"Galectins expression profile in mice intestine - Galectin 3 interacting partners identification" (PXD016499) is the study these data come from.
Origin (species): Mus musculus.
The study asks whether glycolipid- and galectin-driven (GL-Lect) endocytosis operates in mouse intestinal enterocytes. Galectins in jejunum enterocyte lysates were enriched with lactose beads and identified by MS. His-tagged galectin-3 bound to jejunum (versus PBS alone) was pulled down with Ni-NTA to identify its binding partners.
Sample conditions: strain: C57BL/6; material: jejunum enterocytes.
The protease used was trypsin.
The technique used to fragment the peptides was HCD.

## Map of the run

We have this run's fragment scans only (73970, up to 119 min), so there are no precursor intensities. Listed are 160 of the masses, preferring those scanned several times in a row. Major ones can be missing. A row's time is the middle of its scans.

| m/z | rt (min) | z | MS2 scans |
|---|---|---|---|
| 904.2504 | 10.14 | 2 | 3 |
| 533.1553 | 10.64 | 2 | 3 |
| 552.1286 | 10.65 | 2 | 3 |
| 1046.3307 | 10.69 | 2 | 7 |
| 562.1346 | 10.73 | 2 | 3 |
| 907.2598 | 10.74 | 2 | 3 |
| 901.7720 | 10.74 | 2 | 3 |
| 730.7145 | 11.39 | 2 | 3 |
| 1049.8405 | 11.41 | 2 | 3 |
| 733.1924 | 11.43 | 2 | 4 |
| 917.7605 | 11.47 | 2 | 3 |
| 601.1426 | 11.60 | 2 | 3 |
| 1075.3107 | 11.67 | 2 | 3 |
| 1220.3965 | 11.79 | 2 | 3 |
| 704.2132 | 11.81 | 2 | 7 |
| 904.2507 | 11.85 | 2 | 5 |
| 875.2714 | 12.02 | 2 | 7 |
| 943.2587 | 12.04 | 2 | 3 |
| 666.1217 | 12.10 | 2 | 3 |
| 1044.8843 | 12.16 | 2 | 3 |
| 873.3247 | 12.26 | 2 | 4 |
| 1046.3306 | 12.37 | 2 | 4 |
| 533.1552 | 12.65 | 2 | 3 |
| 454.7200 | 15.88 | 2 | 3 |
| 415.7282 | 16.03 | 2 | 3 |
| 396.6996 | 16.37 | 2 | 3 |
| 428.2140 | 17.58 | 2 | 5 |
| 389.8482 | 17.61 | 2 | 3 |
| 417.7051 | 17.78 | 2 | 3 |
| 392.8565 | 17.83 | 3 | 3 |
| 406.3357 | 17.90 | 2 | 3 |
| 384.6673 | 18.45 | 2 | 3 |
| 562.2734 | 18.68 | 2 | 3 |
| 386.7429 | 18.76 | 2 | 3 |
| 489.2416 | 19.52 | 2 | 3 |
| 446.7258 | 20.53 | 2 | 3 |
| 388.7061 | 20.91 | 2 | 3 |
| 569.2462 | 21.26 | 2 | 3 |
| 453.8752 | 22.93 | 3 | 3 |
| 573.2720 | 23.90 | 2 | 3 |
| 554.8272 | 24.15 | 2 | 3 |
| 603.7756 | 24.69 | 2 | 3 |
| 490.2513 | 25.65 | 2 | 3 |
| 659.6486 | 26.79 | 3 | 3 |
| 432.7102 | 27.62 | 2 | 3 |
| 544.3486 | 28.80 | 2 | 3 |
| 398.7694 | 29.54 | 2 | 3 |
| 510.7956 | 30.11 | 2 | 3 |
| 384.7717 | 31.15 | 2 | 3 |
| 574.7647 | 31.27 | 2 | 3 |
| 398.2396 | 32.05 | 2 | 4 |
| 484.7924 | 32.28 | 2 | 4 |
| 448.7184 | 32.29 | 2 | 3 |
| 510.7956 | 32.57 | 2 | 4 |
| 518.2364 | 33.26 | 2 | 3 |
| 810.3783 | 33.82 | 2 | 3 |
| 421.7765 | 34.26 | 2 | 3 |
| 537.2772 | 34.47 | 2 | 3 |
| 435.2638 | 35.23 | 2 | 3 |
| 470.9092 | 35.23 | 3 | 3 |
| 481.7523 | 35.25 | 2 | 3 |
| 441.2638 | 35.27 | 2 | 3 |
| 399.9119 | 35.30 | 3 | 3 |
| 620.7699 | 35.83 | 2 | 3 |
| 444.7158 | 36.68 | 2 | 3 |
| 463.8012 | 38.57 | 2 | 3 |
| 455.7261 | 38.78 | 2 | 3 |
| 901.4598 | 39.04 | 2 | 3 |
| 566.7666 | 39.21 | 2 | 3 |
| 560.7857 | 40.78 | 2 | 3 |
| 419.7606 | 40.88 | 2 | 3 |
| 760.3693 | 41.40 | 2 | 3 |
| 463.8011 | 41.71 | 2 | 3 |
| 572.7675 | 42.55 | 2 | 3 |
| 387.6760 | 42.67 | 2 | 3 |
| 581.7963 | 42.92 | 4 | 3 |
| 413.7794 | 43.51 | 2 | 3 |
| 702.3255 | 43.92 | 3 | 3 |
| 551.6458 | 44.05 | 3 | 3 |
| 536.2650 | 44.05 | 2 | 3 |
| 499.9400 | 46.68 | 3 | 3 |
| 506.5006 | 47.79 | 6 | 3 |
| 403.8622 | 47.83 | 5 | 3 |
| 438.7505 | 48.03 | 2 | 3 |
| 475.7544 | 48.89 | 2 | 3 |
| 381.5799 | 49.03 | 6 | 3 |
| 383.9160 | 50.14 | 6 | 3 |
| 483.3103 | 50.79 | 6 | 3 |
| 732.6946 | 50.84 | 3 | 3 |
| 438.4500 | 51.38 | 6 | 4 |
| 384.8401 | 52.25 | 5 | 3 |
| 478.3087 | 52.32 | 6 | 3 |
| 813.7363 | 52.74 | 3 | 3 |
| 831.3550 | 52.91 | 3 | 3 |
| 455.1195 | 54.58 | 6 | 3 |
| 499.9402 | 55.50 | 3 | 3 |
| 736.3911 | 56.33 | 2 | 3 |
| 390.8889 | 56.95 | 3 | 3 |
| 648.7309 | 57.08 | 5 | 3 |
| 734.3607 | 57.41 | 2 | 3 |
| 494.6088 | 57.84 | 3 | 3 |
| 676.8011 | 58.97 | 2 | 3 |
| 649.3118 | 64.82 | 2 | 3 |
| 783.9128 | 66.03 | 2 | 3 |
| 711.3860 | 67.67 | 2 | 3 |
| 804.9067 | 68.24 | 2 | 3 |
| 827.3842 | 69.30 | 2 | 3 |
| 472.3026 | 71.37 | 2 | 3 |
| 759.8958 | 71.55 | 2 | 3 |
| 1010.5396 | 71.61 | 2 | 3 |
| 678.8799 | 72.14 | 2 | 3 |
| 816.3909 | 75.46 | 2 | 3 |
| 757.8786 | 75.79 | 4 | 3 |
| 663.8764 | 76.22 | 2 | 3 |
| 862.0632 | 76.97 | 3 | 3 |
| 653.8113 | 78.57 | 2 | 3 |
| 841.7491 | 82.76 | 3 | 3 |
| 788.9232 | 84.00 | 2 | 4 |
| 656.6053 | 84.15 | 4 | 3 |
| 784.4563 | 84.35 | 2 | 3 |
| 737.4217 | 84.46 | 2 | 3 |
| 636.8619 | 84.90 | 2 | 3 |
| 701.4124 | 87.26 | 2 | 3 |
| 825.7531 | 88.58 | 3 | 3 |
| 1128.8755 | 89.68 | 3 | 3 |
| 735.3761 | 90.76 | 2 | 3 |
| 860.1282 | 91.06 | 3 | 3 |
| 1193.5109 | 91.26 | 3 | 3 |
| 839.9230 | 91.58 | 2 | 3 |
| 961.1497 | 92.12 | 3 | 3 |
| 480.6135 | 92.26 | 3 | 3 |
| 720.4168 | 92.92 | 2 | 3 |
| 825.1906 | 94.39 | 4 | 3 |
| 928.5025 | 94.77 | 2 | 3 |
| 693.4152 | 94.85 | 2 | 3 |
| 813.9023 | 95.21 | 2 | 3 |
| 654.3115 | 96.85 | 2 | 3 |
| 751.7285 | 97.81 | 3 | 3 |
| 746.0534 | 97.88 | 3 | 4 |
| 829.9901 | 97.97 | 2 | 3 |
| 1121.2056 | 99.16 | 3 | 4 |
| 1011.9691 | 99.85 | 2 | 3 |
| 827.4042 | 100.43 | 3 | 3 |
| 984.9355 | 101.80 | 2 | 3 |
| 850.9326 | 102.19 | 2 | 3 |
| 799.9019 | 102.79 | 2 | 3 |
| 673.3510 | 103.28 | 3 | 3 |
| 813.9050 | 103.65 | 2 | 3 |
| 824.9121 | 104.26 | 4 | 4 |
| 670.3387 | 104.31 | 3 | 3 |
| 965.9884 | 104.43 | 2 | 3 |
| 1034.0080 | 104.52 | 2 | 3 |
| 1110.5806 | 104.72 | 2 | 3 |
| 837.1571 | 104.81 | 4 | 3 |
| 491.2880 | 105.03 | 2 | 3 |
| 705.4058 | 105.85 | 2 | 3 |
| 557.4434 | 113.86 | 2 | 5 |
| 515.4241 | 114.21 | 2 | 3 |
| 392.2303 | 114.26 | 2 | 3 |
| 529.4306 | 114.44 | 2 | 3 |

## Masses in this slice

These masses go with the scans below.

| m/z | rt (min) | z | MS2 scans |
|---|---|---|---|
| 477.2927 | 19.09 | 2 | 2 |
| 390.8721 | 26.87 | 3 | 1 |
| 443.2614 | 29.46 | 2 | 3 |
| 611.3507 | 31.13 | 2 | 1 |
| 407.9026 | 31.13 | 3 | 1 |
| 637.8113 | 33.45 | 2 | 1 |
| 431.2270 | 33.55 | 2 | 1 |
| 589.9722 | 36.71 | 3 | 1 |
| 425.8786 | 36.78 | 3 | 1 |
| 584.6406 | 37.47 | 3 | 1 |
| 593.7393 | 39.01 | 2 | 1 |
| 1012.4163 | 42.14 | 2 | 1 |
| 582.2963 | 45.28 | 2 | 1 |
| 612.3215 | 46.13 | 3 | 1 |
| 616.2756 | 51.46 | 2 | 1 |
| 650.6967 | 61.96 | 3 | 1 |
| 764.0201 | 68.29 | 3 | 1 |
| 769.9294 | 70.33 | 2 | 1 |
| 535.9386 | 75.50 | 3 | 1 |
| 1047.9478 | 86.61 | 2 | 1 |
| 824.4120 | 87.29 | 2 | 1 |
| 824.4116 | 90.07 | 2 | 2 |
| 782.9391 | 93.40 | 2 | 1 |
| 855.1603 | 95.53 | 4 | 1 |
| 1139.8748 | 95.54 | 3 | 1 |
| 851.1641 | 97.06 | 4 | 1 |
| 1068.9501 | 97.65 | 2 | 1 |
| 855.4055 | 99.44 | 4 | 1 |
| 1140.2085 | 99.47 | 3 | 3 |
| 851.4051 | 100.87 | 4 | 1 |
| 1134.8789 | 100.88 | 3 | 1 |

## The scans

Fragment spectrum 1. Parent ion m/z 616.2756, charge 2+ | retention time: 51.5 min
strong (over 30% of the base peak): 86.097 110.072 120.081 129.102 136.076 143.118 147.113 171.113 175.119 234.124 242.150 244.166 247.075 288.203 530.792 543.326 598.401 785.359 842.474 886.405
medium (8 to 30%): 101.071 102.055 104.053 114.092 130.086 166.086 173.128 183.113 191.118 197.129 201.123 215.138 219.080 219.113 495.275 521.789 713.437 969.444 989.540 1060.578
Ions assigned: 86.097 = Imm-L/I, 104.053 = Imm-M, 136.076 = Imm-Y, 175.119 = y1, 219.080 = a2, 247.075 = b2, 785.359 = y6, 886.405 = y7
Top candidate: MDVTSC(cam)ISYR - 90%
Probable second peptide in the scan: GIAFEDVRVPK, charge 2, m/z 615.85; its peaks: 147.113 = y1, 171.113 = b2, 242.150 = b3, 244.166 = y2, 598.401 = y5, 842.474 = y7, 989.540 = y8, 1060.578 = y9

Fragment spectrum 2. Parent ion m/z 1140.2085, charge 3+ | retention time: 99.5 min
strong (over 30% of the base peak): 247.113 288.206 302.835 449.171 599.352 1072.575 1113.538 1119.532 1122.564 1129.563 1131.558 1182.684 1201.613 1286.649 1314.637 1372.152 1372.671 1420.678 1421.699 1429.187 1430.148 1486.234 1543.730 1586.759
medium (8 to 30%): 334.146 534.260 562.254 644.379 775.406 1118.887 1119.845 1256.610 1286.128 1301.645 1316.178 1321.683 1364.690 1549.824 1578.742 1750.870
Ions assigned: 247.113 = b2, 288.206 = y2, 334.146 = b3, 449.171 = b4, 534.260 = a5, 562.254 = b5, 644.379 = y5, 775.406 = y12(2+), 1072.575 = y8, 1201.613 = y9, 1286.128 = y20(2+), 1314.637 = y21(2+), 1364.690 = y10, 1372.152 = y22(2+), 1420.678 = y23-NH3(2+), 1421.699 = y11, 1429.187 = y23(2+), 1549.824 = y12, 1586.759 = y26(2+)
Top candidate: M(ox)VSDINN(deam)GWQHLEQAEKGYEEWLLNEIR - 50%

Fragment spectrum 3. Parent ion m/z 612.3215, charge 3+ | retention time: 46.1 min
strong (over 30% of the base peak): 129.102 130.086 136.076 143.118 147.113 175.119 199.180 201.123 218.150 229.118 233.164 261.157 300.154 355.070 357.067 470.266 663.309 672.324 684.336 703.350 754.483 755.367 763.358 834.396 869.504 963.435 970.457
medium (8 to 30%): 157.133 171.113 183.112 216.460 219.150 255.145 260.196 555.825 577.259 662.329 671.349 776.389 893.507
Ions assigned: 129.102 = y1-H2O, 130.086 = y1-NH3, 147.113 = y1, 201.123 = a2, 229.118 = b2, 260.196 = y2, 300.154 = b3, 703.350 = y12-NH3(2+)
Top candidate: LDALQDTGM(ox)NHHLLLK - 90%
Probable second peptide in the scan: LFEASVETGDR, charge 2, m/z 612.30; its peaks: 175.119 = y1, 261.157 = b2, 577.259 = y5, 763.358 = y7, 834.396 = y8, 963.435 = y9

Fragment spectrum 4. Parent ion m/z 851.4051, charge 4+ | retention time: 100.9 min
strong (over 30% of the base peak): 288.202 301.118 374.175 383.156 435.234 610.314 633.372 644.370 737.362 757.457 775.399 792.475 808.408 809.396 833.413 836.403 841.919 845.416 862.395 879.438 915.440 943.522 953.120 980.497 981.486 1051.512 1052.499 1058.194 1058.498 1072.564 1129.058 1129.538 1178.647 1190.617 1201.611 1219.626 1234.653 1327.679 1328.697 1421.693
Ions assigned: 288.202 = y2, 644.370 = y5, 757.457 = y6, 775.399 = y12(2+), 943.522 = y7, 953.120 = y23(3+), 1051.512 = y17-H2O(2+), 1072.564 = y8, 1129.058 = y18(2+), 1201.611 = y9, 1421.693 = y11
Top candidate: MVSDINN(deam)GWQHLEQAEKGYEEWLLNEIR - 70% / MVSDIN(deam)NGWQHLEQAEKGYEEWLLNEIR - 15%

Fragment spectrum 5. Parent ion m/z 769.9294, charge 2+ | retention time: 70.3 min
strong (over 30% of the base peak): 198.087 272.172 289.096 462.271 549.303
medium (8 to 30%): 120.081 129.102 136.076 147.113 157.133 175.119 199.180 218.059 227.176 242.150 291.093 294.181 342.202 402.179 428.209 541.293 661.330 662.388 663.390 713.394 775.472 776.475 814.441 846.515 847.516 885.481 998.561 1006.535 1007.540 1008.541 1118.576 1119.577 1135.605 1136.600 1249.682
Ions assigned: 175.119 = y1, 199.180 = a2, 227.176 = b2, 272.172 = y2, 342.202 = b3, 541.293 = b5, 713.394 = y7, 814.441 = y8, 885.481 = y9, 998.561 = y10, 1249.682 = b13-H2O
Top candidate: LLDAQLATGGIVDPR - 99%
Probable second peptide in the scan: GC(cam)ALQC(cam)AILSPAFK, charge 2, m/z 768.39; its peaks: 147.113 = y1, 218.059 = b2, 289.096 = b3, 294.181 = y2, 402.179 = b4, 462.271 = y4, 549.303 = y5, 662.388 = y6, 775.472 = y7, 1006.535 = y9

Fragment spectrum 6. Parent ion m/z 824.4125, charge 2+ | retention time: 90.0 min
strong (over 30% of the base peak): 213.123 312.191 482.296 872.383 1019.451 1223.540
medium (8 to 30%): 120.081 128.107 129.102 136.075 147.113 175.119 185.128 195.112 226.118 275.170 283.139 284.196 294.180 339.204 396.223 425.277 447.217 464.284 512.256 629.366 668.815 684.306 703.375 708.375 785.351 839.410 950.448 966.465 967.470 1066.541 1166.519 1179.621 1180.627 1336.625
Ions assigned: 120.081 = Imm-F, 128.107 = a1, 175.119 = y1, 185.128 = a2, 195.112 = b2-H2O, 213.123 = b2, 284.196 = a3, 294.180 = b3-H2O, 312.191 = b3, 425.277 = b4, 464.284 = b5-H2O, 482.296 = b5, 512.256 = y4, 629.366 = b6, 668.815 = y12(2+), 684.306 = y6, 785.351 = y7, 872.383 = y8, 1019.451 = y9, 1166.519 = y10, 1223.540 = y11, 1336.625 = y12
Top candidate: (ac)-LGVLGFFSTGDEHAR - 90%

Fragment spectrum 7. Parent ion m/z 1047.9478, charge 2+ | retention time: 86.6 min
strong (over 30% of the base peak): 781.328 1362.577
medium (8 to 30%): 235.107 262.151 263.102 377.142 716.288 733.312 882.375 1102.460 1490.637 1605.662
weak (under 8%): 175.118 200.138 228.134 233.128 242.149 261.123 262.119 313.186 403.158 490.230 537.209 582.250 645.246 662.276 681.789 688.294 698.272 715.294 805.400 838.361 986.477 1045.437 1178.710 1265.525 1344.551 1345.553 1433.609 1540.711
Ions assigned: 175.118 = y1, 200.138 = internal NL-CO, 228.134 = internal NL, 233.128 = internal PY-CO, 235.107 = a2, 261.123 = internal PY, 262.119 = internal FN, 262.151 = y2, 263.102 = b2, 377.142 = b3, 490.230 = b4, 537.209 = y4, 645.246 = b6-NH3, 662.276 = b6, 681.789 = y11(2+), 715.294 = b7-H2O, 716.288 = b7-NH3, 733.312 = b7, 781.328 = y6, 882.375 = y7, 1045.437 = y8, 1102.460 = y9, 1265.525 = y10, 1344.551 = y11-H2O, 1345.553 = y11-NH3, 1362.577 = y11, 1433.609 = y12, 1490.637 = y13, 1605.662 = y14
Top candidate: DFNLDGAPYGYTPFC(cam)DSR - 99%

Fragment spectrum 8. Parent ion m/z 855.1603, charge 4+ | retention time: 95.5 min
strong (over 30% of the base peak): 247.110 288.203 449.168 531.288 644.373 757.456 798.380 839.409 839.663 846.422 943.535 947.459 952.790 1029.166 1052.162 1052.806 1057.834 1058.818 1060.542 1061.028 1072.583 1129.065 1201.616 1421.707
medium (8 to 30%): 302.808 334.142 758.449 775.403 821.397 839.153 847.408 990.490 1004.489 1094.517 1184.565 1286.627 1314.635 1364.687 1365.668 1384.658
Ions assigned: 247.110 = b2, 288.203 = y2, 334.142 = b3, 449.168 = b4, 531.288 = y4, 644.373 = y5, 757.456 = y6, 775.403 = y12(2+), 943.535 = y7, 952.790 = y23(3+), 990.490 = y24(3+), 1057.834 = y26(3+), 1060.542 = y17(2+), 1072.583 = y8, 1129.065 = y18(2+), 1201.616 = y9, 1314.635 = y21(2+), 1364.687 = y10, 1421.707 = y11
Top candidate: M(ox)VSDINNGWQHLEQAEKGYEEWLLNEIR - 99%

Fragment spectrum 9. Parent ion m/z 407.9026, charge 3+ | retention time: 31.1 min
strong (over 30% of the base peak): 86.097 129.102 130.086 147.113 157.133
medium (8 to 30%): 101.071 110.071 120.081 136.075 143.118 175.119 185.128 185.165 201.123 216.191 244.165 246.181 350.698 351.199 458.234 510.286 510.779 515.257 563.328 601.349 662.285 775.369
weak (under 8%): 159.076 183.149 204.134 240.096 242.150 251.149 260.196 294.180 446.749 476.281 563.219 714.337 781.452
Ions assigned: 86.097 = Imm-L/I, 101.071 = Imm-Q, 110.071 = Imm-H, 129.102 = y1-H2O, 130.086 = y1-NH3, 147.113 = y1, 157.133 = a2, 185.128 = b2, 242.150 = internal LQ, 246.181 = y2, 446.749 = y8-NH3(2+), 510.286 = y9-H2O(2+), 510.779 = y9-NH3(2+), 781.452 = y7
Top candidate: ALQQAHDVLVK - 90%

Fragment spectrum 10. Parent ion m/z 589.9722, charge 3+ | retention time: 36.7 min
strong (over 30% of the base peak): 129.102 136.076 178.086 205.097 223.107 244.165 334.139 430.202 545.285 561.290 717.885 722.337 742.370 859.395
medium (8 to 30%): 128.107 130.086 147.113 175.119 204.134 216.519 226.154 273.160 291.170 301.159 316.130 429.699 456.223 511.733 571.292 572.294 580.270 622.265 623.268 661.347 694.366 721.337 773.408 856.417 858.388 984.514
Ions assigned: 129.102 = y1-H2O, 130.086 = y1-NH3, 136.076 = Imm-Y, 147.113 = y1, 178.086 = a1, 226.154 = y2-H2O, 244.165 = y2, 316.130 = b2-H2O, 334.139 = b2, 430.202 = b3-NH3, 561.290 = y10(2+), 661.347 = y12(2+), 717.885 = y13(2+), 742.370 = y7, 773.408 = y14-NH3(2+), 856.417 = y8, 984.514 = y9
Top candidate: (ac)-YQLSIHKNPNASEPK - 80%

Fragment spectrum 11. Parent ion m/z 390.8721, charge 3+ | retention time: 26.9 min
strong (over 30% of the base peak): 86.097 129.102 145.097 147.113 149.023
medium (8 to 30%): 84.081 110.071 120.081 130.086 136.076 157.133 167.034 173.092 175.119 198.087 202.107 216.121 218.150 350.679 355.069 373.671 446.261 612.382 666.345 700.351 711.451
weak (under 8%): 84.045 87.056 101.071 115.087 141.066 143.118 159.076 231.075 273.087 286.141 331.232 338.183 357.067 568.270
Ions assigned: 86.097 = Imm-L/I, 110.071 = Imm-H, 120.081 = Imm-F, 157.133 = a2, 175.119 = y1, 350.679 = y6(2+), 700.351 = y6
Top candidate: AIGSAAPGHSFR - 60%

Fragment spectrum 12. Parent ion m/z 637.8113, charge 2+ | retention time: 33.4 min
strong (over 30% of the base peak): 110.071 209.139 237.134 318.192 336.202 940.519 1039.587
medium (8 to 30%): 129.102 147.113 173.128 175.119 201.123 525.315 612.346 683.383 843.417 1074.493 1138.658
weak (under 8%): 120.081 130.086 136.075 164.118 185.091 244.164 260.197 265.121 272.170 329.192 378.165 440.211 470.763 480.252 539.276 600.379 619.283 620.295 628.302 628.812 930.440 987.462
Ions assigned: 173.128 = a2, 175.119 = y1, 201.123 = b2, 272.170 = y2, 329.192 = y3, 525.315 = y5, 612.346 = y6, 628.812 = prec-H2O(2+), 683.383 = y7, 843.417 = y8, 930.440 = y9, 987.462 = y10, 1074.493 = y11
Top candidate: SLSGSC(cam)ASPVGPR - 99%
Probable second peptide in the scan: HVVPNEVVVQR, charge 2, m/z 638.36; its peaks: 237.134 = b2, 336.202 = b3, 600.379 = y5, 940.519 = y8, 1039.587 = y9, 1138.658 = y10

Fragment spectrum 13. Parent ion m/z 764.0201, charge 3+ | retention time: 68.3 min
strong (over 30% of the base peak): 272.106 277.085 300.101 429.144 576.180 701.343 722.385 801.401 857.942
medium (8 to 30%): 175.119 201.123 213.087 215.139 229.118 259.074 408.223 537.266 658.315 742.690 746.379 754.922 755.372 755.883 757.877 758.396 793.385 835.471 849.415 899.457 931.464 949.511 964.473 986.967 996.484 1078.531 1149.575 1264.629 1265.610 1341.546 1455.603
Ions assigned: 201.123 = internal LS, 229.118 = internal VE, 259.074 = internal EM(ox)-H2O, 272.106 = a3, 277.085 = internal EM(ox), 300.101 = b3, 408.223 = y3, 429.144 = b4, 537.266 = y4, 576.180 = b5, 701.343 = y12(2+), 722.385 = y6, 742.690 = prec-CH4SO(3+), 757.877 = y13(2+), 801.401 = y14(2+), 835.471 = y7, 857.942 = y15(2+), 899.457 = y16-CH4SO(2+), 931.464 = y16(2+), 949.511 = y8, 986.967 = y17-H2O(2+), 1264.629 = y11, 1341.546 = b12, 1455.603 = b13
Top candidate: C(pyrocam)GVEM(ox)LSLHDAENIGKENFK - 70%

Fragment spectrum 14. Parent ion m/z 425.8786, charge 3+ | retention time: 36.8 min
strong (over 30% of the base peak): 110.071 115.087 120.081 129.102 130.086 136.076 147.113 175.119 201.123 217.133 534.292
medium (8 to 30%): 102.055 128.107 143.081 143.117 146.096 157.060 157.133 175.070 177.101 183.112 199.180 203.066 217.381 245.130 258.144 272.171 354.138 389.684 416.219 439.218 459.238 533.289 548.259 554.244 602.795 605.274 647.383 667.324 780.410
Ions assigned: 102.055 = Imm-E, 110.071 = Imm-H, 115.087 = a2, 129.102 = y1-H2O, 130.086 = y1-NH3, 136.076 = Imm-Y, 143.081 = b2, 147.113 = y1, 258.144 = y2-H2O, 354.138 = internal DTH, 439.218 = y3, 459.238 = y7(2+), 554.244 = y4, 602.795 = y10(2+), 667.324 = y5, 780.410 = y6
Top candidate: AADTHLIDYEK - 99%

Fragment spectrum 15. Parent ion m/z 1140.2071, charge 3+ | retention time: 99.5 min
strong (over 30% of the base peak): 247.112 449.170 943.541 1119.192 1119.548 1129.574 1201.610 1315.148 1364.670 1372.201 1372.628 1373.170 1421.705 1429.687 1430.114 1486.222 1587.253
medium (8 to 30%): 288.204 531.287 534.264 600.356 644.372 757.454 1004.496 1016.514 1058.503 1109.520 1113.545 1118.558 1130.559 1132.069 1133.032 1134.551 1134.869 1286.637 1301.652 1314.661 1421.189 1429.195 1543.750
Against scan 8, this peptide measures about 0.99 Da heavier. The peaks in common include that scan's y2, y4, y5, y6, y7, y9, y10 and y11. Shifted by that mass, divided by the ion's charge: that scan's y18(2+) to 1129.574, y21(2+) to 1315.148.
Ions assigned: 247.112 = b2, 288.204 = y2, 449.170 = b4, 531.287 = y4, 644.372 = y5, 757.454 = y6, 943.541 = y7, 1004.496 = y16(2+), 1129.574 = y18(2+), 1134.551 = prec-NH3(3+), 1201.610 = y9, 1286.637 = y20(2+), 1315.148 = y21(2+), 1364.670 = y10, 1421.705 = y11, 1429.195 = y23(2+)
Top candidate: M(ox)VSDINNGWQHLEQ(deam)AEKGYEEWLLNEIR - 70% / M(ox)VSDINN(deam)GWQHLEQAEKGYEEWLLNEIR - 15%

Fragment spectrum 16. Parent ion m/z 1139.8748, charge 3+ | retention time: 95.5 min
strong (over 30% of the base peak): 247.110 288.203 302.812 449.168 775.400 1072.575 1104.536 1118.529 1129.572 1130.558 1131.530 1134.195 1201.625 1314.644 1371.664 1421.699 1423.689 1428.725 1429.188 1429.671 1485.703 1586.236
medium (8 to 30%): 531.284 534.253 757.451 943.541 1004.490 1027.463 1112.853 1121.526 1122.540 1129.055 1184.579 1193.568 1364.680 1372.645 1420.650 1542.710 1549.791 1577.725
Same neutral mass as scan 8, in a different charge state and at about the same time. Recurring here: that scan's y7, y8, y9, y10, y11, y12(2+), y18(2+) and y21(2+).
Ions assigned: 247.110 = b2, 288.203 = y2, 449.168 = b4, 531.284 = y4, 757.451 = y6, 775.400 = y12(2+), 943.541 = y7, 1027.463 = b18(2+), 1072.575 = y8, 1129.055 = y18(2+), 1134.195 = prec-NH3(3+), 1184.579 = y9-NH3, 1201.625 = y9, 1314.644 = y21(2+), 1364.680 = y10, 1371.664 = y22(2+), 1421.699 = y11, 1549.791 = y12, 1577.725 = y26-NH3(2+), 1586.236 = y26(2+)
Top candidate: M(ox)VSDINNGWQHLEQAEKGYEEWLLNEIR - 99%

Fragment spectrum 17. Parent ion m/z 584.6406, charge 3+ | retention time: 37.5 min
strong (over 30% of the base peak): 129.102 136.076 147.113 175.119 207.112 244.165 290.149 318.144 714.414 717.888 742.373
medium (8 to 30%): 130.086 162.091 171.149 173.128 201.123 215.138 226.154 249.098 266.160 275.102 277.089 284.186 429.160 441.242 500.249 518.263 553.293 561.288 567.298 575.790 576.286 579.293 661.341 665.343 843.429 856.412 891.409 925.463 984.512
Ions assigned: 129.102 = y1-H2O, 130.086 = y1-NH3, 136.076 = Imm-Y, 147.113 = y1, 162.091 = a1, 173.128 = internal LS-CO, 201.123 = internal LS, 226.154 = y2-H2O, 244.165 = y2, 266.160 = internal HK, 290.149 = a2, 318.144 = b2, 500.249 = b4-H2O, 518.263 = b4, 561.288 = y10(2+), 661.341 = y12(2+), 717.888 = y13(2+), 742.373 = y7, 856.412 = y8, 984.512 = y9
Top candidate: (+26)-YQLSIHKNPNASEPK - 85%

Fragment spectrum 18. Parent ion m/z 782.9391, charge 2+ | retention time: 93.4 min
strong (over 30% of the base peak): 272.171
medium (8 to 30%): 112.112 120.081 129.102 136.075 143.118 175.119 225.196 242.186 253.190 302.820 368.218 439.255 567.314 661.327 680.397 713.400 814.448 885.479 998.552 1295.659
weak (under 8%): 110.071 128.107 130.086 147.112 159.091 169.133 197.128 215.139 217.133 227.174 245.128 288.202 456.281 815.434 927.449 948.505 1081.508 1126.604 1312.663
Compared with scan 5, the neutral mass is about 26.02 Da heavier. Recurring here: that scan's y1, y2, y7, y8, y9 and y10. Moved by the same mass: that scan's b2 to 253.190, b3 to 368.218, b5 to 567.314.
Ions assigned: 112.112 = a1, 175.119 = y1, 225.196 = a2, 253.190 = b2, 272.171 = y2, 368.218 = b3, 439.255 = b4, 567.314 = b5, 680.397 = b6, 713.400 = y7, 814.448 = y8, 885.479 = y9, 948.505 = b10-H2O, 998.552 = y10, 1295.659 = y13-NH3
Top candidate: (+26)-LLDAQLATGGIVDPR - 85%

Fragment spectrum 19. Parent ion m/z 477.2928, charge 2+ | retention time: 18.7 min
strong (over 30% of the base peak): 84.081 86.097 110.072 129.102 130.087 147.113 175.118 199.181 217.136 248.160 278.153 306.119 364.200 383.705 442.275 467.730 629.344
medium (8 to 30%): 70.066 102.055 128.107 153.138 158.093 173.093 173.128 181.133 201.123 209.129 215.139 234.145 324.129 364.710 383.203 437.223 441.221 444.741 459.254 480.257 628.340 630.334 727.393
Ions assigned: 84.081 = Imm-K-NH3, 86.097 = Imm-L/I, 110.072 = Imm-H, 129.102 = y1-H2O, 130.087 = y1-NH3, 147.113 = y1, 199.181 = a2, 248.160 = y2, 480.257 = internal HVKD
Top candidate: LIHVKDTK - 85%

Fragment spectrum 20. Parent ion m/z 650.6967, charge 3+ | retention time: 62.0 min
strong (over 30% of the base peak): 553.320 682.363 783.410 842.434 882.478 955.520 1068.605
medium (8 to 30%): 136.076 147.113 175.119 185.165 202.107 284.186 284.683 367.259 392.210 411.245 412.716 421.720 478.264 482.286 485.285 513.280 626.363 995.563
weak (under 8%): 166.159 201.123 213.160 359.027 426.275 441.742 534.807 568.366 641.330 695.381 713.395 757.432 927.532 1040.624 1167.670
Ions assigned: 175.119 = y1, 185.165 = internal VI-CO, 201.123 = internal IS, 213.160 = internal VI, 392.210 = y7(2+), 411.245 = y3, 412.716 = b7-H2O(2+), 421.720 = b7(2+), 441.742 = y8(2+), 478.264 = b8(2+), 482.286 = y4, 485.285 = a4, 513.280 = b4, 534.807 = b9(2+), 553.320 = y5, 626.363 = b5, 682.363 = y6, 695.381 = b6-H2O, 713.395 = b6, 783.410 = y7, 842.434 = b7, 882.478 = y8, 955.520 = b8, 995.563 = y9, 1068.605 = b9, 1167.670 = b10
Top candidate: RQEVISELLVTEAAHVR - 99%

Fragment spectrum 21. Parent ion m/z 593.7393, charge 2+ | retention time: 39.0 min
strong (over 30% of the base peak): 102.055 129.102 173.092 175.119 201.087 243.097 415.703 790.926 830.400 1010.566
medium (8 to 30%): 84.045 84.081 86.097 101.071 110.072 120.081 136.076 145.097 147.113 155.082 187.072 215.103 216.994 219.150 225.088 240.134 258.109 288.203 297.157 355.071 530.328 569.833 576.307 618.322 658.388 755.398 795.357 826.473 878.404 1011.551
Ions assigned: -
Top candidate: unassigned

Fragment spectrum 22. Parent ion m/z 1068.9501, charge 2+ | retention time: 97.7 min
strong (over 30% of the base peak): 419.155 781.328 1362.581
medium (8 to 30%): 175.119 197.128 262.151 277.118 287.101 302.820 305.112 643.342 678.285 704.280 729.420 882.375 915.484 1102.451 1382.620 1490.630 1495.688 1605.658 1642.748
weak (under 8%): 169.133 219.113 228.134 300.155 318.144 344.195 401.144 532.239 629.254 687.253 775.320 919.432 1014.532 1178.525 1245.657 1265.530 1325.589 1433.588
Against scan 7, the neutral mass is about 42.00 Da heavier. Recurring here: scan 7's y2, y6, y7, y9, y10, y11, y13 and y14. Shifted by that mass: scan 7's b2 to 305.112, b3 to 419.155, b4 to 532.239, b6 to 704.280, b7 to 775.320.
Ions assigned: 175.119 = y1, 228.134 = internal NL, 262.151 = y2, 277.118 = a2, 287.101 = b2-H2O, 305.112 = b2, 318.144 = internal PYG, 401.144 = b3-H2O, 419.155 = b3, 532.239 = b4, 629.254 = b5-H2O, 687.253 = b6-NH3, 704.280 = b6, 775.320 = b7, 781.328 = y6, 882.375 = y7, 1102.451 = y9, 1265.530 = y10, 1362.581 = y11, 1490.630 = y13, 1605.658 = y14
Top candidate: (ac)-DFNLDGAPYGYTPFC(cam)DSR - 80%

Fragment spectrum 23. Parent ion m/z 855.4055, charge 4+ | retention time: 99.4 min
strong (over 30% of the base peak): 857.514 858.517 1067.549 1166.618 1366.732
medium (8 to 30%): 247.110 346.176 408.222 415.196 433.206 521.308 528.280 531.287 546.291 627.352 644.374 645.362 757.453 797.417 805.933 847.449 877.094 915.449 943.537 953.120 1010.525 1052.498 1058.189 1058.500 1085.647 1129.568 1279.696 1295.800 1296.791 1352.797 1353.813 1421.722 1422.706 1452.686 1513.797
Against scan 8, the neutral mass is about 0.98 Da heavier. The peaks in common include scan 8's b2, y4, y5, y6, y7 and y11. Shifted by that mass, divided by the ion's charge: that scan's y23(3+) to 953.120.
Ions assigned: 247.110 = b2, 528.280 = y8-NH3(2+), 531.287 = y4, 627.352 = y5-NH3, 644.374 = y5, 757.453 = y6, 943.537 = y7, 953.120 = y23(3+), 1058.189 = y26(3+), 1421.722 = y11
Top candidate: M(ox)VSDINN(deam)GWQHLEQAEKGYEEWLLNEIR - 70% / M(ox)VSDIN(deam)NGWQHLEQAEKGYEEWLLNEIR - 15%

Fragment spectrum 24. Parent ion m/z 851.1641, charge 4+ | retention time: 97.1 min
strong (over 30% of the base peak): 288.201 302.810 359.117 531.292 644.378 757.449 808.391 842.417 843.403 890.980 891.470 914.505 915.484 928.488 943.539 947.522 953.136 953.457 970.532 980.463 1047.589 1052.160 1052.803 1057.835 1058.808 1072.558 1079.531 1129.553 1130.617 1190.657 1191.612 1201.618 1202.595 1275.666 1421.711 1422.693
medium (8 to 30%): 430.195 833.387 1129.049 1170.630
Against scan 16, the neutral mass is about 15.98 Da lighter. The peaks in common include that scan's y2, y4, y6, y7, y8, y9, y11 and y18(2+).
Ions assigned: 288.201 = y2, 430.195 = internal SDIN, 531.292 = y4, 644.378 = y5, 757.449 = y6, 943.539 = y7, 1057.835 = y26(3+), 1072.558 = y8, 1129.049 = y18(2+), 1129.553 = y18(2+) iso1, 1201.618 = y9, 1421.711 = y11
Top candidate: MVSDINNGWQHLEQAEKGYEEWLLNEIR - 90%

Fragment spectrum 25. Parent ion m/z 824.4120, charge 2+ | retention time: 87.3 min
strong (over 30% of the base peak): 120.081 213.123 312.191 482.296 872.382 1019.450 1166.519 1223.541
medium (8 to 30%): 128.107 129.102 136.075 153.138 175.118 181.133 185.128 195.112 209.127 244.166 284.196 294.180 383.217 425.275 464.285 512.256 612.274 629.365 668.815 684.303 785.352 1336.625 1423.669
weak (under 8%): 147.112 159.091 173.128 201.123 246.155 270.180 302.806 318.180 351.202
Same precursor as scan 6, but 3 min earlier. Recurring here: scan 6's y6, y7, y8, y9, y10, y11, y12 and y12(2+).
Ions assigned: 120.081 = Imm-F, 128.107 = a1, 175.118 = y1, 185.128 = a2, 195.112 = b2-H2O, 213.123 = b2, 246.155 = y2, 270.180 = internal GVL, 284.196 = a3, 294.180 = b3-H2O, 312.191 = b3, 318.180 = internal LGF, 383.217 = y3, 425.275 = b4, 464.285 = b5-H2O, 482.296 = b5, 512.256 = y4, 612.274 = y11(2+), 629.365 = b6, 668.815 = y12(2+), 684.303 = y6, 785.352 = y7, 872.382 = y8, 1019.450 = y9, 1166.519 = y10, 1223.541 = y11, 1336.625 = y12
Top candidate: (ac)-LGVLGFFSTGDEHAR - 90%

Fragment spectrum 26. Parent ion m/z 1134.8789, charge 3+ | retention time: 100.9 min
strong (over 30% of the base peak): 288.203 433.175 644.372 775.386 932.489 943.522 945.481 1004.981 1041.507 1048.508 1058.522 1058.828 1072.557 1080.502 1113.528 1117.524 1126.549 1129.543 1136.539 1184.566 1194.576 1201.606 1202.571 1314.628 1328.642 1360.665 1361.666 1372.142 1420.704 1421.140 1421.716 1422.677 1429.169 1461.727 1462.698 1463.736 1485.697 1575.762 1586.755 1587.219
Relative to scan 24, the neutral mass is about 0.99 Da heavier. The peaks in common include that scan's y2, y5, y7, y8, y9 and y11.
Ions assigned: 288.203 = y2, 433.175 = b4, 644.372 = y5, 775.386 = y12(2+), 943.522 = y7, 1072.557 = y8, 1184.566 = y19-NH3(2+), 1201.606 = y9, 1314.628 = y21(2+), 1372.142 = y22(2+), 1421.716 = y11, 1429.169 = y23(2+), 1485.697 = y24(2+), 1586.755 = y26(2+)
Top candidate: MVSDINN(deam)GWQHLEQAEKGYEEWLLNEIR - 85%

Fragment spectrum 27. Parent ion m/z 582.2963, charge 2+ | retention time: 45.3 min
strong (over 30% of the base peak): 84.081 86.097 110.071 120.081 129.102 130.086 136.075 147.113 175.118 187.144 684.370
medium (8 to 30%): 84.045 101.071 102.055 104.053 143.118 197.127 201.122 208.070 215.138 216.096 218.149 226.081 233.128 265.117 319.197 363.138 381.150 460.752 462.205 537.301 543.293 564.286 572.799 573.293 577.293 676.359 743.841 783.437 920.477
Ions assigned: 84.081 = Imm-K-NH3, 110.071 = Imm-H, 120.081 = Imm-F, 129.102 = y1-H2O, 130.086 = y1-NH3, 147.113 = y1, 201.122 = y2-NH3, 216.096 = a2, 218.149 = y2, 226.081 = b2-H2O, 319.197 = y3, 363.138 = b3-H2O, 381.150 = b3, 460.752 = y8(2+), 462.205 = b4-H2O, 537.301 = y5, 573.293 = prec-H2O(2+), 684.370 = y6, 783.437 = y7
Top candidate: (ac)-NSHVFFATAK - 85%

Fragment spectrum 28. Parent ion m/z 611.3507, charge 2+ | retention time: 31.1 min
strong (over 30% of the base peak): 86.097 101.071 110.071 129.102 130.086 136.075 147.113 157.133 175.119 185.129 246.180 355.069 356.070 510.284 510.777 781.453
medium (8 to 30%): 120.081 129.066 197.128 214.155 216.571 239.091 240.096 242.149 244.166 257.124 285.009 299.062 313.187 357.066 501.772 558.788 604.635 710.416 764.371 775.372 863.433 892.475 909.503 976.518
Same neutral mass as scan 9, in a different charge state and at about the same time. Shared peaks include scan 9's b2, y1, y2 and y7.
Ions assigned: 86.097 = Imm-L/I, 101.071 = Imm-Q, 110.071 = Imm-H, 129.102 = y1-H2O, 130.086 = y1-NH3, 147.113 = y1, 157.133 = a2, 185.129 = b2, 214.155 = internal LQ-CO, 242.149 = internal LQ, 246.180 = y2, 257.124 = internal QQ, 313.187 = b3, 510.284 = y9-H2O(2+), 510.777 = y9-NH3(2+), 710.416 = y6, 764.371 = b7, 781.453 = y7, 863.433 = b8, 892.475 = y8-NH3, 909.503 = y8, 976.518 = b9
Top candidate: ALQQAHDVLVK - 99%

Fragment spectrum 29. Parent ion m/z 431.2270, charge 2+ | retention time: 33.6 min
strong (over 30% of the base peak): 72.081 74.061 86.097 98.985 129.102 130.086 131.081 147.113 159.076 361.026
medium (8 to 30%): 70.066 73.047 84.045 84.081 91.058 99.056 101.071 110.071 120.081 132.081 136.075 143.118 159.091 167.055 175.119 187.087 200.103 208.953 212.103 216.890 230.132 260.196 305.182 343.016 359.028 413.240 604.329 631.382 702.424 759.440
Ions assigned: 72.081 = Imm-V, 74.061 = Imm-T, 84.045 = Imm-E-H2O, 84.081 = Imm-K-NH3, 129.102 = y1-H2O, 130.086 = y1-NH3, 147.113 = y1, 159.091 = Imm-W, 230.132 = a2, 305.182 = y3, 604.329 = y6
Top candidate: AWAVETGK - 90%

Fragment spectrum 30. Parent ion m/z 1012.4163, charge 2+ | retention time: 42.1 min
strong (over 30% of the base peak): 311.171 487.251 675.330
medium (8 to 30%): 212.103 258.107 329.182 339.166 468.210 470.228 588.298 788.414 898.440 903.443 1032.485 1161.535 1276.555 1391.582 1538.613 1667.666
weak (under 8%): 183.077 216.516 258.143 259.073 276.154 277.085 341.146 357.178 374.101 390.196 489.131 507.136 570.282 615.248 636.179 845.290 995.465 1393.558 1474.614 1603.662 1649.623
Ions assigned: 183.077 = b2-H2O, 212.103 = internal PN, 258.107 = b3, 258.143 = y2-H2O, 259.073 = internal EM(ox)-H2O, 276.154 = y2, 277.085 = internal EM(ox), 329.182 = a4, 339.166 = b4-H2O, 341.146 = internal PNE, 357.178 = b4, 390.196 = y3, 468.210 = b5-H2O, 470.228 = y4-NH3, 487.251 = y4, 507.136 = internal EM(ox)DD, 570.282 = y5-H2O, 588.298 = y5, 615.248 = b6-H2O, 675.330 = y6, 788.414 = y7, 845.290 = b8-H2O, 903.443 = y8, 1032.485 = y9, 1161.535 = y10, 1276.555 = y11, 1391.582 = y12, 1474.614 = y13-CH4SO, 1538.613 = y13, 1603.662 = y14-CH4SO, 1667.666 = y14
Top candidate: EAGVEM(ox)DDEEDLSTPNEK - 99%

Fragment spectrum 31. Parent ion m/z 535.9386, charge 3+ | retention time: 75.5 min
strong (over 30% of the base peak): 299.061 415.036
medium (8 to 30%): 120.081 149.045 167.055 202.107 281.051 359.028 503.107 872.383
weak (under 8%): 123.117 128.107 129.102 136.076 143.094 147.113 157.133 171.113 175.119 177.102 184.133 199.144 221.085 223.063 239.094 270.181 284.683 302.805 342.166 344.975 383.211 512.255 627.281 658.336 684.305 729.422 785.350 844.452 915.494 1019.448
Compared with scan 25, this peptide measures about 42.02 Da lighter. The peaks in common include scan 25's y1, y3, y4, y6, y7, y8 and y9. Shifted by that mass: that scan's b2 to 171.113, b3 to 270.181.
Ions assigned: 120.081 = Imm-F, 171.113 = b2, 175.119 = y1, 270.181 = b3, 383.211 = y3, 512.255 = y4, 627.281 = y5, 684.305 = y6, 785.350 = y7, 872.383 = y8, 1019.448 = y9
Top candidate: LGVLGFFSTGDEHAR - 99%

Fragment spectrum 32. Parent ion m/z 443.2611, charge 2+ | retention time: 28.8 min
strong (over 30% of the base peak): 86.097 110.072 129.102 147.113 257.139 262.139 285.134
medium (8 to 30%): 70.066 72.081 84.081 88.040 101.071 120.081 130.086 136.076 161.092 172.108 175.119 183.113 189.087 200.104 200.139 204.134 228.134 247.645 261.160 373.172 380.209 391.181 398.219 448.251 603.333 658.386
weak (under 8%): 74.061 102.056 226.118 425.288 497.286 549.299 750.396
Ions assigned: 84.081 = Imm-K-NH3, 86.097 = Imm-L/I, 101.071 = Imm-Q, 129.102 = y1-H2O, 130.086 = y1-NH3, 147.113 = y1, 200.139 = a2, 228.134 = b2, 658.386 = y6
Top candidate: NLALQAQK - 50% / QVKPAASGK - 10%
Probable second peptide in the scan: HFLVEDK, charge 2, m/z 444.23; its peaks: 262.139 = y2, 285.134 = b2, 391.181 = y3, 398.219 = b3, 497.286 = b4, 603.333 = y5

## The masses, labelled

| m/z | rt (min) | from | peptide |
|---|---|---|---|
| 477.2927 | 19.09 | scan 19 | LIHVKDTK |
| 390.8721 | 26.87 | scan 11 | AIGSAAPGHSFR (uncertain) |
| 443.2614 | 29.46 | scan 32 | NLALQAQK (only a guess) |
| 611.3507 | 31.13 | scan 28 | ALQQAHDVLVK |
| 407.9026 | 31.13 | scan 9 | ALQQAHDVLVK |
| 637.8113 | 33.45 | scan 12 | SLSGSC(cam)ASPVGPR |
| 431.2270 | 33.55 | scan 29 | AWAVETGK |
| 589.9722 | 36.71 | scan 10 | (ac)-YQLSIHKNPNASEPK (uncertain) |
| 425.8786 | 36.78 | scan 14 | AADTHLIDYEK |
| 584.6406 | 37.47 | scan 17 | (+26)-YQLSIHKNPNASEPK |
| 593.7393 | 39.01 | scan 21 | unknown |
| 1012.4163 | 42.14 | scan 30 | EAGVEM(ox)DDEEDLSTPNEK |
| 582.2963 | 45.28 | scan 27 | (ac)-NSHVFFATAK |
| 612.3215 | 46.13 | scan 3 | LDALQDTGM(ox)NHHLLLK |
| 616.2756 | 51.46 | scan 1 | MDVTSC(cam)ISYR |
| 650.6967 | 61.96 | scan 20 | RQEVISELLVTEAAHVR |
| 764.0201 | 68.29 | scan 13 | C(pyrocam)GVEM(ox)LSLHDAENIGKENFK (uncertain) |
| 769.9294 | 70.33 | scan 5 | LLDAQLATGGIVDPR |
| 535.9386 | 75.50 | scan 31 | LGVLGFFSTGDEHAR |
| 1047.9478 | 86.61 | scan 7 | DFNLDGAPYGYTPFC(cam)DSR |
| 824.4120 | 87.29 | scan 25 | (ac)-LGVLGFFSTGDEHAR |
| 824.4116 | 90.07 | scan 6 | (ac)-LGVLGFFSTGDEHAR |
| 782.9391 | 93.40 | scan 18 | (+26)-LLDAQLATGGIVDPR |
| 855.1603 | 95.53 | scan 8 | M(ox)VSDINNGWQHLEQAEKGYEEWLLNEIR |
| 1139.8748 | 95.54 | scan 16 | M(ox)VSDINNGWQHLEQAEKGYEEWLLNEIR |
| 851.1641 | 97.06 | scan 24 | MVSDINNGWQHLEQAEKGYEEWLLNEIR |
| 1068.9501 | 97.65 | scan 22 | (ac)-DFNLDGAPYGYTPFC(cam)DSR (uncertain) |
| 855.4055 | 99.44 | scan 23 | M(ox)VSDINN(deam)GWQHLEQAEKGYEEWLLNEIR (uncertain) |
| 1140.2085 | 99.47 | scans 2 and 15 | M(ox)VSDINNGWQHLEQ(deam)AEKGYEEWLLNEIR (site uncertain) |
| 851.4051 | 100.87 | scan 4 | MVSDINN(deam)GWQHLEQAEKGYEEWLLNEIR (site uncertain) |
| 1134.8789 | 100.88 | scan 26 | MVSDINN(deam)GWQHLEQAEKGYEEWLLNEIR |